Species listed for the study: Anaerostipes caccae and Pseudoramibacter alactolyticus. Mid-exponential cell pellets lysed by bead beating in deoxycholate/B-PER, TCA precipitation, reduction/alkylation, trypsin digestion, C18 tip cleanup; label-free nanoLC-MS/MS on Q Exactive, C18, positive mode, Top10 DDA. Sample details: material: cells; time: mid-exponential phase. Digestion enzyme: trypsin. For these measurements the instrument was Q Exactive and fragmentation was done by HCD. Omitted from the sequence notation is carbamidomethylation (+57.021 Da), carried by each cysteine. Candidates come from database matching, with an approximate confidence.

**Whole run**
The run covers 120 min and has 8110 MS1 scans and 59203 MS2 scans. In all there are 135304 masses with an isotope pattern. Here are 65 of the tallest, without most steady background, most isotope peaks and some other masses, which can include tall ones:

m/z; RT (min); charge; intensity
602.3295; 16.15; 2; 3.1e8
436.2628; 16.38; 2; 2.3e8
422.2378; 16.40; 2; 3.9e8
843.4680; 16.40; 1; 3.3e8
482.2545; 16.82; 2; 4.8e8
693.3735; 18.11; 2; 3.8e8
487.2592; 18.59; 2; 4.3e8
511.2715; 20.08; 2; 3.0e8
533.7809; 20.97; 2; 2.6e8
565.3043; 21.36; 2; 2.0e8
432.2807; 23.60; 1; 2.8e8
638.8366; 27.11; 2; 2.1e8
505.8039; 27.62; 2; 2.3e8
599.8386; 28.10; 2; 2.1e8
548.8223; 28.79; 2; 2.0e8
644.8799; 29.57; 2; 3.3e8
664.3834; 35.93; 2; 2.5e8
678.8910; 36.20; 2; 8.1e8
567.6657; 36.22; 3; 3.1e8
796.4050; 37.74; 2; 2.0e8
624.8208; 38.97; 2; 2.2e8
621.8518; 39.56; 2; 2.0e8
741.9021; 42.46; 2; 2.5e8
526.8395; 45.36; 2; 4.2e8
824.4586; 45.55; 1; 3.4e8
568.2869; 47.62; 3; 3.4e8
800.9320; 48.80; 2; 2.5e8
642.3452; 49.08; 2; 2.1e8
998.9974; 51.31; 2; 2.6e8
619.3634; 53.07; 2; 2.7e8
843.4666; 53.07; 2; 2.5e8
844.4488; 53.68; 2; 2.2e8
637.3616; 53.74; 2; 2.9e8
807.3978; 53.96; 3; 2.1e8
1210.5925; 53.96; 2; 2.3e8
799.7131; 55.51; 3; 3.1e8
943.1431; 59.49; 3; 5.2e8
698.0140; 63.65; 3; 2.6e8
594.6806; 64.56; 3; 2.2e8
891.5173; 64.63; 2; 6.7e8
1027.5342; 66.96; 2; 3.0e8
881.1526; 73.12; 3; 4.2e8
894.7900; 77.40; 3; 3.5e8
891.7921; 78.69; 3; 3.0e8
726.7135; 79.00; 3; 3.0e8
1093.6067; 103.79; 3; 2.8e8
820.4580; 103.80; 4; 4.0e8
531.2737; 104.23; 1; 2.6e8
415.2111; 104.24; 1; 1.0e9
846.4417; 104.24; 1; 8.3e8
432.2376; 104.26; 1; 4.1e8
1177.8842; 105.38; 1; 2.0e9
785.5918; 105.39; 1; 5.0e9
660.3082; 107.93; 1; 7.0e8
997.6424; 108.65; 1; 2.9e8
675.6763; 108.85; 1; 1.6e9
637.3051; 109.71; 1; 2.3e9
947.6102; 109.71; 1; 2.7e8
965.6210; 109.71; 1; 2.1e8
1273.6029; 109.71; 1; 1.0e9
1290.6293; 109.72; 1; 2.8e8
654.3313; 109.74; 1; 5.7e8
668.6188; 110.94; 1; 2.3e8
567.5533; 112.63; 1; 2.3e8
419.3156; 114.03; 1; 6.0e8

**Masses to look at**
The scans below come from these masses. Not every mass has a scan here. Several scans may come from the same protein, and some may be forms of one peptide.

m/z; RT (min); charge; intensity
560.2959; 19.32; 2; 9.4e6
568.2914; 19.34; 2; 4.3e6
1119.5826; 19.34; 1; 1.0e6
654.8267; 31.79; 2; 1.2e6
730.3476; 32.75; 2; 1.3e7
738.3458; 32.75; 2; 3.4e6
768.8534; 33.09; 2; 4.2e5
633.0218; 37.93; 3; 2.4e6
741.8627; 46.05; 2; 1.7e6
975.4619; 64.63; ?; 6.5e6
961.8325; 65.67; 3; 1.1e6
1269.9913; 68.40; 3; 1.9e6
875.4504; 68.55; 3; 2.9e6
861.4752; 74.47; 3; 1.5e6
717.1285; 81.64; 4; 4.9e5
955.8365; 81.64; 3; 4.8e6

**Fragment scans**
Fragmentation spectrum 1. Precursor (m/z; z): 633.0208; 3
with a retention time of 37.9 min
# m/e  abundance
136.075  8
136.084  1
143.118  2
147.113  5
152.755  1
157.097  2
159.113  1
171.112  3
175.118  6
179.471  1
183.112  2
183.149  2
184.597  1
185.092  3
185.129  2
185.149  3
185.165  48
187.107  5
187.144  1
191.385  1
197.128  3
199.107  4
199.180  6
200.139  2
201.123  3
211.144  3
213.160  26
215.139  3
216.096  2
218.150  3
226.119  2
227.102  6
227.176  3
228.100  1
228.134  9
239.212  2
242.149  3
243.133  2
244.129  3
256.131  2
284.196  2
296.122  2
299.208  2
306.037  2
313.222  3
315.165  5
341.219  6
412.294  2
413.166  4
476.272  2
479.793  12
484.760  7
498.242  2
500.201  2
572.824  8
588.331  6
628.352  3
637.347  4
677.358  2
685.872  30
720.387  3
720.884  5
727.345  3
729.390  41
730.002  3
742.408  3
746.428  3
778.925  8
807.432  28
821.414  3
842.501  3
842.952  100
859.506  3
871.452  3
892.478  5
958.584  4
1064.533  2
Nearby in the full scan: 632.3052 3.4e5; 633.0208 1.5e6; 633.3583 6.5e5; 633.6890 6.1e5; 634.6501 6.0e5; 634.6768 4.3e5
Putative IDs: {"LVAGVSPEADVLTAAATRR": "near certain, 99%"}
Ion assignments: {"842.952": "y17++", "185.165": "a2", "729.390": "y14++", "685.872": "y13++", "807.432": "y16++", "213.160": "b2", "479.793": "y9++", "228.134": "internal VAG", "572.824": "y11++", "778.925": "y15++", "175.118": "y1", "341.219": "b4", "227.102": "internal PE", "187.107": "internal VS", "892.478": "y18++", "315.165": "internal AGVS", "720.884": "y14-NH3++", "958.584": "y9", "413.166": "internal PEAD", "637.347": "y12++", "199.107": "internal PE-CO", "171.112": "internal VA", "244.129": "internal GVS", "859.506": "y8", "313.222": "a4", "628.352": "y6-NH3", "215.139": "internal LT", "720.387": "y14-H2O++", "746.428": "y7", "185.092": "internal SP", "197.128": "internal LT-H2O", "677.358": "y13-NH3++", "284.196": "b3", "226.119": "internal GVS-H2O", "143.118": "internal VA-CO", "157.097": "internal GV", "187.144": "internal LT-CO", "159.113": "internal VS-CO"}

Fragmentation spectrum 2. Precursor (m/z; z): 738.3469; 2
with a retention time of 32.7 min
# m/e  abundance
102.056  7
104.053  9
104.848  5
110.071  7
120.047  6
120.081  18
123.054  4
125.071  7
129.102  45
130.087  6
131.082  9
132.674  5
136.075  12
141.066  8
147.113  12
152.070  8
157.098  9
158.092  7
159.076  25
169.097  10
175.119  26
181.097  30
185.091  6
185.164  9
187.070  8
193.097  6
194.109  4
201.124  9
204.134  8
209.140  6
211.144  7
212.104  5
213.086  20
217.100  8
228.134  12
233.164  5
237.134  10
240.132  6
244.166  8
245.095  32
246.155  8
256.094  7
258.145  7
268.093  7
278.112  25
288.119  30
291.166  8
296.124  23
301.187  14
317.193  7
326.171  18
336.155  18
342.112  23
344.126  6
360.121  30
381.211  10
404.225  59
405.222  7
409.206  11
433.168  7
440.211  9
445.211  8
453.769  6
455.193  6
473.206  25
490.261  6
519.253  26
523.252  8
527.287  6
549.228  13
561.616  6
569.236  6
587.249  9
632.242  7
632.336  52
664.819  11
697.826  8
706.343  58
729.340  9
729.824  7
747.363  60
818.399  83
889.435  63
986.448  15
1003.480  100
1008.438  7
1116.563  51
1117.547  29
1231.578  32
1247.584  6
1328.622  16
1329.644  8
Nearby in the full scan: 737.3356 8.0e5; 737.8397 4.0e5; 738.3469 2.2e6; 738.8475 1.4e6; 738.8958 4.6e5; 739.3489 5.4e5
Putative IDs: {"M(+15.99)PDLNAADIDSAAR": "near certain, 99%"}
Ion assignments: {"1003.480": "y10", "818.399": "y8", "889.435": "y9", "747.363": "y7", "404.225": "y4", "706.343": "parent-CH4SO++", "632.336": "y6", "1116.563": "y11", "245.095": "b2", "181.097": "b2-CH4SO", "360.121": "b3", "175.119": "y1", "519.253": "y5", "473.206": "b4", "159.076": "internal SA", "296.124": "b3-CH4SO", "342.112": "b3-H2O", "213.086": "internal PD", "326.171": "internal PDL", "986.448": "y10-NH3", "228.134": "internal LN", "664.819": "y13++", "409.206": "b4-CH4SO", "729.340": "parent-H2O++", "104.053": "immonium M", "587.249": "b5", "131.082": "internal SA-CO", "440.211": "internal PDLN", "523.252": "b5-CH4SO", "445.211": "a4", "217.100": "a2", "187.070": "internal AD", "246.155": "y2", "141.066": "internal SA-H2O", "729.824": "parent-NH3++", "317.193": "y3", "158.092": "y1-NH3", "185.091": "internal PD-CO", "569.236": "b5-H2O", "455.193": "b4-H2O", "120.047": "a1"}

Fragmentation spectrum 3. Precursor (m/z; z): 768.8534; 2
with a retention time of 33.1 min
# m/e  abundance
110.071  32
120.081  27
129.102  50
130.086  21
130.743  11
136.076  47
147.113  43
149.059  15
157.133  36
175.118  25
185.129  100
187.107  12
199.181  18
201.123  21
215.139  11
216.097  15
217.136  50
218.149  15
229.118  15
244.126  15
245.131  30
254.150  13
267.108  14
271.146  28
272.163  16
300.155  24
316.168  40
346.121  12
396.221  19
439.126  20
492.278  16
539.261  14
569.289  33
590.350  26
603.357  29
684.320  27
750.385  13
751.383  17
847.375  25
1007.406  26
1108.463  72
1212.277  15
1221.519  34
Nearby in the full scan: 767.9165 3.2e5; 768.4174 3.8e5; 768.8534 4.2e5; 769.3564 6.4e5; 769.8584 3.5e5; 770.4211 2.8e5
Putative IDs: {"IAMLTCYDYSTAK": "very likely, 90%"}
Ion assignments: {"185.129": "b2", "1108.463": "y9", "129.102": "y1-H2O", "217.136": "internal ML-CO", "136.076": "immonium Y", "147.113": "y1", "316.168": "b3", "157.133": "a2", "569.289": "y5", "245.131": "internal ML", "684.320": "y6", "1007.406": "y8", "847.375": "y7", "130.086": "y1-NH3", "201.123": "y2-NH3", "439.126": "internal CYD", "218.149": "y2", "215.139": "internal LT"}

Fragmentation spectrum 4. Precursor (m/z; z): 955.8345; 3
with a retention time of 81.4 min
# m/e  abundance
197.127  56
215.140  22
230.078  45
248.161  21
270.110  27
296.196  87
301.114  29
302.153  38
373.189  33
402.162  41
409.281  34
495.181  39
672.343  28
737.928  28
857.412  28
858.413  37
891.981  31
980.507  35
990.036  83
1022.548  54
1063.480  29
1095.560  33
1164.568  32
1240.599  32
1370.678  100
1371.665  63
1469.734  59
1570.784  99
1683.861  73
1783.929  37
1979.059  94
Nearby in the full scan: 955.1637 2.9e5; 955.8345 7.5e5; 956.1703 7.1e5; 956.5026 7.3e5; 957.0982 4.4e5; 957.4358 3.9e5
Putative IDs: {"TANDAGMIIPVVITVFQDHSFTFITK": "very likely, 90%"}
Ion assignments: {"1370.678": "y11", "1570.784": "y13", "1979.059": "y17", "296.196": "internal PVV", "990.036": "y17++", "1683.861": "y14", "1469.734": "y12", "197.127": "internal PV", "230.078": "internal ND", "402.162": "b4", "302.153": "internal GMI", "980.507": "y8", "409.281": "internal IPVV", "373.189": "internal AGMI", "1095.560": "y9", "891.981": "y15++", "301.114": "internal AND", "270.110": "b3-NH3", "215.140": "internal IT", "248.161": "y2"}

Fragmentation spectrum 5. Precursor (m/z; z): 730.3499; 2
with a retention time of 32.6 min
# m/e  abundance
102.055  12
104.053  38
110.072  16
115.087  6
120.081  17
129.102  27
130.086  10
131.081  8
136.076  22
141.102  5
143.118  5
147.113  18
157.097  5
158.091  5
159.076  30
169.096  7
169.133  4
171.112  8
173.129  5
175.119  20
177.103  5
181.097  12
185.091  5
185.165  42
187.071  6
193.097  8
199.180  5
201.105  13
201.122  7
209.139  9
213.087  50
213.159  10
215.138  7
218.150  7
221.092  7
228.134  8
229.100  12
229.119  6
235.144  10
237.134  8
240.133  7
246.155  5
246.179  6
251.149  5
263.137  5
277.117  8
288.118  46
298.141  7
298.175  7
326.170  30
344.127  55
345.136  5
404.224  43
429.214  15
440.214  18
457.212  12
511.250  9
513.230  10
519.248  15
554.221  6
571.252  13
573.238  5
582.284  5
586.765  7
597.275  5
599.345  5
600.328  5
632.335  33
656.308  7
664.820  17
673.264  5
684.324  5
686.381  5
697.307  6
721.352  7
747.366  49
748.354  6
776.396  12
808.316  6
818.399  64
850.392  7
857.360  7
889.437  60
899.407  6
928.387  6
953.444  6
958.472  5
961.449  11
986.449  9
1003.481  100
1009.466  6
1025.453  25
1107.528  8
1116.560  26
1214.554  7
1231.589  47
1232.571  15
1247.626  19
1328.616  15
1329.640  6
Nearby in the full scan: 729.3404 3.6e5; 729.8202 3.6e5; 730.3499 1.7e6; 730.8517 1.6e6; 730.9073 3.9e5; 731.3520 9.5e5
Compared with scan 2, this peptide measures about 15.99 Da lighter. Shared peaks include scan 2's y5, y6, y7, y8, y9, y10, y11 and y13++. Shifted by that mass: scan 2's b2 to 229.100, b3 to 344.127, b4 to 457.212, b5 to 571.252.
Putative IDs: {"MPDLNAADIDSAAR": "near certain, 99%"}
Ion assignments: {"1003.481": "y10", "818.399": "y8", "889.437": "y9", "344.127": "b3", "213.087": "internal PD", "747.366": "y7", "1231.589": "y12", "404.224": "y4", "104.053": "immonium M", "632.335": "y6", "326.170": "internal PDL", "159.076": "internal SA", "1116.560": "y11", "175.119": "y1", "440.214": "internal PDLN", "664.820": "y13++", "429.214": "a4", "519.248": "y5", "571.252": "b5", "201.105": "a2", "229.100": "b2", "457.212": "b4", "511.250": "internal PDLNA", "986.449": "y10-NH3", "228.134": "internal LN", "131.081": "internal SA-CO", "656.308": "y13-NH3++", "201.122": "internal DL-CO", "229.119": "internal DL", "554.221": "b5-NH3", "187.071": "internal AD", "158.091": "y1-NH3", "185.091": "internal PD-CO", "246.155": "y2", "582.284": "internal PDLNAA"}

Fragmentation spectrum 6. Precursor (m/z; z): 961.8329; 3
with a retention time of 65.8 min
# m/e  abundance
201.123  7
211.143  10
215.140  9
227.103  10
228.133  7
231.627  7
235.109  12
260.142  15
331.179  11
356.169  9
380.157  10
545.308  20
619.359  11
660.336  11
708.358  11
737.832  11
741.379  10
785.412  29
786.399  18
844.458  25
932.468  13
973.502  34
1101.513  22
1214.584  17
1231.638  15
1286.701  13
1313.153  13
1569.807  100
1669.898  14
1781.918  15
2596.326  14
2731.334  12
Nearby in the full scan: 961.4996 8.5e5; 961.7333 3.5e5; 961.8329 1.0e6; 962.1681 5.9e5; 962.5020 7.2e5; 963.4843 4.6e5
Putative IDs: {"MKAYETMFVLVPELEKEAIDAEVAR picked at isotope +1": "very likely, 90%"}
Ion assignments: {"1569.807": "y14", "973.502": "y9", "785.412": "y14++", "844.458": "y8", "1101.513": "b9", "545.308": "y5", "1214.584": "b10", "260.142": "b2", "1781.918": "b15", "235.109": "internal AY", "660.336": "y6", "331.179": "b3", "227.103": "internal PE"}

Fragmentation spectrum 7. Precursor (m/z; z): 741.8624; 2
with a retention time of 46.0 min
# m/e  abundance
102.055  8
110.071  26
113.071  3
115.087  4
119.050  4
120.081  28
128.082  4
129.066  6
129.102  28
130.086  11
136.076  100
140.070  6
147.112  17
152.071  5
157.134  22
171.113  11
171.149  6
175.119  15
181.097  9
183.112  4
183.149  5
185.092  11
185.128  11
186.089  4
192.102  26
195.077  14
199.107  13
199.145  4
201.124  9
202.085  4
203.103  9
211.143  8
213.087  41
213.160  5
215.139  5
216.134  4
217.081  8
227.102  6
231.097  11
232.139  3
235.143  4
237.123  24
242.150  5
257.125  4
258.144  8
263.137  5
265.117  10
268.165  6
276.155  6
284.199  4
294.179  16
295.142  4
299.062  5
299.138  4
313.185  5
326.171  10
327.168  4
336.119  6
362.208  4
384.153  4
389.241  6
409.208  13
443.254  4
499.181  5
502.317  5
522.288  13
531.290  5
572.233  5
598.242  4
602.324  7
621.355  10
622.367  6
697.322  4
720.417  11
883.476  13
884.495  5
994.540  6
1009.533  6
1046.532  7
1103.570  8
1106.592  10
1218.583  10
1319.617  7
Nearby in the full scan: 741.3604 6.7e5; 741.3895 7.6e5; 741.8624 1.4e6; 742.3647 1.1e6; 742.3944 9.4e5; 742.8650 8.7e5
Putative IDs: {"YTDGYYVVIDFK": "near certain, 99%"}
Ion assignments: {"136.076": "immonium Y", "129.102": "y1-H2O", "120.081": "immonium F", "237.123": "a2", "147.112": "y1", "294.179": "y2", "522.288": "y4", "409.208": "y3", "883.476": "y7", "130.086": "y1-NH3", "720.417": "y6", "1218.583": "y10", "621.355": "y5", "265.117": "b2", "1103.570": "y9", "1046.532": "y8", "1319.617": "y11", "336.119": "internal DGY", "499.181": "internal DGYY", "362.208": "internal YVV", "384.153": "internal GYY"}

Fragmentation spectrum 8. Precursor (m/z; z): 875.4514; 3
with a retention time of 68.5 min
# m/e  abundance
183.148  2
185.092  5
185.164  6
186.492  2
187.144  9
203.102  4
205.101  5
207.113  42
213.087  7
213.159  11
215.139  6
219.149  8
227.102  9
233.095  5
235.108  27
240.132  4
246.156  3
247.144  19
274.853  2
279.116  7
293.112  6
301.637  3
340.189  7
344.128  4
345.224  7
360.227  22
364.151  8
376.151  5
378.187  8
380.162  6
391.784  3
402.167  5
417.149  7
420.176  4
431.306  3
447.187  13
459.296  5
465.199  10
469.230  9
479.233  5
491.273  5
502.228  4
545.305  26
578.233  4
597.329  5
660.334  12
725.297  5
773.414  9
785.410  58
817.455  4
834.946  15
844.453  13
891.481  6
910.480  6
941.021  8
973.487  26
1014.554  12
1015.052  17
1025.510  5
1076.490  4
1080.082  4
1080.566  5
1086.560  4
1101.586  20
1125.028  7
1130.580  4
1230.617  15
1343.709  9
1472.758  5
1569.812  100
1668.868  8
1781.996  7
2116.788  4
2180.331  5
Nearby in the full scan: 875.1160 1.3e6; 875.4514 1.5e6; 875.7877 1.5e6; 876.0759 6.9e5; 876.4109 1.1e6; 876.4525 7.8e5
Putative IDs: {"AYETMFVLVPELEKEAIDAEVAR picked at isotope +1": "near certain, 99%"}
Ion assignments: {"1569.812": "y14", "785.410": "y14++", "207.113": "a2", "235.108": "b2", "973.487": "y9", "545.305": "y5", "360.227": "internal FVL", "1101.586": "y10", "247.144": "internal FV", "1015.052": "y18++ iso1", "1230.617": "y11", "834.946": "y15++", "447.187": "b4-H2O", "844.453": "y8", "660.334": "y6", "1014.554": "y18++", "213.159": "internal VL", "465.199": "b4", "469.230": "internal PELE", "773.414": "y7", "1343.709": "y12", "227.102": "internal PE", "364.151": "b3", "378.187": "internal MFV", "219.149": "internal FV-CO", "1668.868": "y15", "941.021": "y17++", "340.189": "internal PEL", "279.116": "internal MF", "345.224": "y3", "891.481": "y16++", "380.162": "internal TMF", "185.164": "internal VL-CO", "293.112": "internal YE", "725.297": "b6-H2O", "1472.758": "y13", "459.296": "internal FVLV", "233.095": "internal TM", "205.101": "internal TM-CO", "479.233": "internal TMFV", "1080.082": "y19++", "578.233": "b5-H2O", "246.156": "y2"}

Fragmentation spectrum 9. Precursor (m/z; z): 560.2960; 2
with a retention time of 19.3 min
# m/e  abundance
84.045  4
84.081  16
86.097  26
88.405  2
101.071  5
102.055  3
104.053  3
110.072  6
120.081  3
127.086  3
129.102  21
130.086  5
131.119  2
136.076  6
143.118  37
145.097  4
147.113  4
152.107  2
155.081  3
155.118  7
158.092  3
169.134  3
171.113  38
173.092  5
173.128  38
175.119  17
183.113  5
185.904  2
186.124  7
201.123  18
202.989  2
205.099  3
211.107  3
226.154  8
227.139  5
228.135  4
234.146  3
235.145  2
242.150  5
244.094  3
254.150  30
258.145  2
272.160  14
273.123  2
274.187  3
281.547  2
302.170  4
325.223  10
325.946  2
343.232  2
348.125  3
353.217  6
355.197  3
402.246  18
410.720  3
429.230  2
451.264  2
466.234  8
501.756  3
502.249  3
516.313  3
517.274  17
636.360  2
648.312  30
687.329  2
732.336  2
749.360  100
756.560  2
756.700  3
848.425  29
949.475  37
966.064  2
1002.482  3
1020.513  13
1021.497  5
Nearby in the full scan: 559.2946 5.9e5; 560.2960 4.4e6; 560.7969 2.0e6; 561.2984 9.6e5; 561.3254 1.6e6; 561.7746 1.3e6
Putative IDs: {"VATVTMDQVR": "near certain, 99%"}
Ion assignments: {"749.360": "y6", "171.113": "b2", "173.128": "internal TV-CO", "949.475": "y8", "143.118": "a2", "648.312": "y5", "254.150": "b3-H2O", "848.425": "y7", "201.123": "internal TV", "402.246": "y3", "517.274": "y4", "175.119": "y1", "272.160": "b3", "1020.513": "y9", "466.234": "y8-H2O++", "353.217": "b4-H2O", "173.092": "internal AT", "183.113": "internal TV-H2O", "101.071": "immonium Q", "84.045": "immonium Q-NH3", "145.097": "internal AT-CO", "302.170": "internal TVT", "228.135": "internal QV", "104.053": "immonium M", "501.756": "y9-H2O++", "158.092": "y1-NH3", "502.249": "y9-NH3++", "155.081": "internal AT-H2O", "274.187": "y2", "244.094": "internal DQ", "732.336": "y6-NH3"}

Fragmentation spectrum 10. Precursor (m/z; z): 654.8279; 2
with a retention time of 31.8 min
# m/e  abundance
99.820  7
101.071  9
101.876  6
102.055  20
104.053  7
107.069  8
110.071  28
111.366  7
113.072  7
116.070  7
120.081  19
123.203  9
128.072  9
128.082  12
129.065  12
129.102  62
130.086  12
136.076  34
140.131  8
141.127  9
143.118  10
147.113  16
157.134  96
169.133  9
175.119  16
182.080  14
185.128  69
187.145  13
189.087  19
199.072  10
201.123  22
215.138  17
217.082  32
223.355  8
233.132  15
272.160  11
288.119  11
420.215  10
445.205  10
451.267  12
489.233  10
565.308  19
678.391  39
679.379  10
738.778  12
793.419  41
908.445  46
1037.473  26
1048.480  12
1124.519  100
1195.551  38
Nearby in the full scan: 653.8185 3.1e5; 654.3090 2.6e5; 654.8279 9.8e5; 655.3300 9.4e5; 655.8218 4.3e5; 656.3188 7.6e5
Putative IDs: {"LASEDDLNRLY": "near certain, 99%"}
Ion assignments: {"1124.519": "y9", "157.134": "a2", "185.128": "b2", "908.445": "y7", "793.419": "y6", "678.391": "y5", "1195.551": "y10", "136.076": "immonium Y", "217.082": "internal SE", "102.055": "immonium E", "565.308": "y4", "189.087": "internal SE-CO", "182.080": "y1", "451.267": "y3", "272.160": "b3", "288.119": "internal ASE", "199.072": "internal SE-H2O"}

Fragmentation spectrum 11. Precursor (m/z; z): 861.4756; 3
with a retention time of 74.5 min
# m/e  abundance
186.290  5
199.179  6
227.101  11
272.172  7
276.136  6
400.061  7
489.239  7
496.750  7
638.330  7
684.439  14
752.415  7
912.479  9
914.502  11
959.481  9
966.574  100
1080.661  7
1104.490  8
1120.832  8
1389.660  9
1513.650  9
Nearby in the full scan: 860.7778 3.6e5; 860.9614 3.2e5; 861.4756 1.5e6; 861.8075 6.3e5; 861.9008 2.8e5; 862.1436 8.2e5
Putative IDs: unassigned

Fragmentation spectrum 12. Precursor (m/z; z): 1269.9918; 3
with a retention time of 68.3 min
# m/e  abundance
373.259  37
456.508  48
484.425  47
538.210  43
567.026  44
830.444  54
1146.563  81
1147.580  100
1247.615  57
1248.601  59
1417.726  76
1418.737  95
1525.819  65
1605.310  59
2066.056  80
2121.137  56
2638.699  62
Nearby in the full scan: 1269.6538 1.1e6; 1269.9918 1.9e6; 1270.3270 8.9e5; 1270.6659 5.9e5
Putative IDs: {"LEGGAAVCSQIGAITAAGIPVMAHLGLTPQSVNAFGGNR picked at isotope +2": "toss-up, 55%", "LEGGAAVCSQ(+0.98)IGAITAAGIPVMAHLGLTPQSVNAFGGNR picked at isotope +1": "long shot, 5%"}
Deamidation and a 13C precursor both add about 1 Da.
Ion assignments for the first candidate: {"1418.737": "y14 iso1", "1146.563": "y11", "2066.056": "y20", "1417.726": "y14", "1247.615": "y12"}

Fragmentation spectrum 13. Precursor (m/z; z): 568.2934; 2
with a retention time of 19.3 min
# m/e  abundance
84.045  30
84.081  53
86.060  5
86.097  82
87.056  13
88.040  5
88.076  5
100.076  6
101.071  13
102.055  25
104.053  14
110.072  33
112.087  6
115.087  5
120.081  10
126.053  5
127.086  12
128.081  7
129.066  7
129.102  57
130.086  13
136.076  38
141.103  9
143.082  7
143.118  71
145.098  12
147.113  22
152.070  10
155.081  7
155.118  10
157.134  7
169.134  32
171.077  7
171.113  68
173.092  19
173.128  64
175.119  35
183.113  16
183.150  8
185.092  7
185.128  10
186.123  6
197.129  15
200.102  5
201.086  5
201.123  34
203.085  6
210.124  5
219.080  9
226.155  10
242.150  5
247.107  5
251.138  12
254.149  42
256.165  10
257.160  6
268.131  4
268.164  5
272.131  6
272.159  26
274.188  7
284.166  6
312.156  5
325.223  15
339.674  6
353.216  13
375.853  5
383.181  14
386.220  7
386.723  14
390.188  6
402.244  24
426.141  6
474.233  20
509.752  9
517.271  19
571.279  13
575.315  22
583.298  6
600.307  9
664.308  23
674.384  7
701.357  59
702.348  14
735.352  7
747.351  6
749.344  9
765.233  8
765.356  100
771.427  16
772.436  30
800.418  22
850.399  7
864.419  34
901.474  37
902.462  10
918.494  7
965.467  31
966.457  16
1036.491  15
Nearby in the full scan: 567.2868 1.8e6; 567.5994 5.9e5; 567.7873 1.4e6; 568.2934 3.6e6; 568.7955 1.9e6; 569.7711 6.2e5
Compared with scan 9, this peptide measures about 15.99 Da heavier. The peaks in common include scan 9's b2, b3, y1, y2, y3 and y4. Moved by the same mass: that scan's y5 to 664.308, y6 to 765.356, y7 to 864.419, y8 to 965.467.
Putative IDs: {"VATVTM(+15.99)DQVR": "near certain, 99%"}
Ion assignments: {"765.356": "y6", "143.118": "a2", "171.113": "b2", "701.357": "y6-CH4SO", "254.149": "b3-H2O", "901.474": "y8-CH4SO", "175.119": "y1", "864.419": "y7", "965.467": "y8", "84.045": "immonium Q-NH3", "272.159": "b3", "402.244": "y3", "664.308": "y5", "474.233": "y8-H2O++", "517.271": "y4", "383.181": "y6++", "104.053": "immonium M", "101.071": "immonium Q", "353.216": "b4-H2O", "600.307": "y5-CH4SO", "509.752": "y9-H2O++", "274.188": "y2", "747.351": "y6-H2O", "257.160": "y2-NH3", "112.087": "immonium R-NH3", "88.040": "immonium D"}

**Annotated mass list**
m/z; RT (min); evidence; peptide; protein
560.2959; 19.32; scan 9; VATVTMDQVR; rplK
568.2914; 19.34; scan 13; VATVTM(+15.99)DQVR; rplK
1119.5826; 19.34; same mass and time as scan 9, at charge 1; VATVTMDQVR; rplK
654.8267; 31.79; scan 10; LASEDDLNRLY; panB
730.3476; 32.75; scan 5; MPDLNAADIDSAAR; rplK
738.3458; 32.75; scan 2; M(+15.99)PDLNAADIDSAAR; rplK
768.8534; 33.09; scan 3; IAMLTCYDYSTAK; panB
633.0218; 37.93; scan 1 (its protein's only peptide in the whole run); LVAGVSPEADVLTAAATRR; pepD (rests on one peptide)
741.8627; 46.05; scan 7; YTDGYYVVIDFK; rpsF
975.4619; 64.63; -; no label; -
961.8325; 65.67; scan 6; MKAYETMFVLVPELEKEAIDAEVAR picked at isotope +1; rpsF
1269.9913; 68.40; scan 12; LEGGAAVCSQIGAITAAGIPVMAHLGLTPQSVNAFGGNR picked at isotope +2 (uncertain); panB, if the peptide is right
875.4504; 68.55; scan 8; AYETMFVLVPELEKEAIDAEVAR picked at isotope +1; rpsF
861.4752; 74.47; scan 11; no label; -
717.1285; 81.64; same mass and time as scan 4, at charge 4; TANDAGMIIPVVITVFQDHSFTFITK; rplK
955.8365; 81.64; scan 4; TANDAGMIIPVVITVFQDHSFTFITK; rplK

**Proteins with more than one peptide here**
- Scans 2, 4, 5, 9 and 13: 3 peptides of Large ribosomal subunit protein uL11 (rplK, E6MHT1). These scans cover residues 46-71, 97-106 and 113-126 of its 141 residues.
- Scans 3 and 10: 2 peptides of 3-methyl-2-oxobutanoate hydroxymethyltransferase (panB, E6MED6). These scans cover residues 18-30 and 266-276 of its 276 residues. Scan 12 may belong here too.
- Scans 6, 7 and 8: 3 peptides of Small ribosomal subunit protein bS6 (rpsF, E6MIL1). These scans cover residues 1-25 and 55-66 of its 95 residues.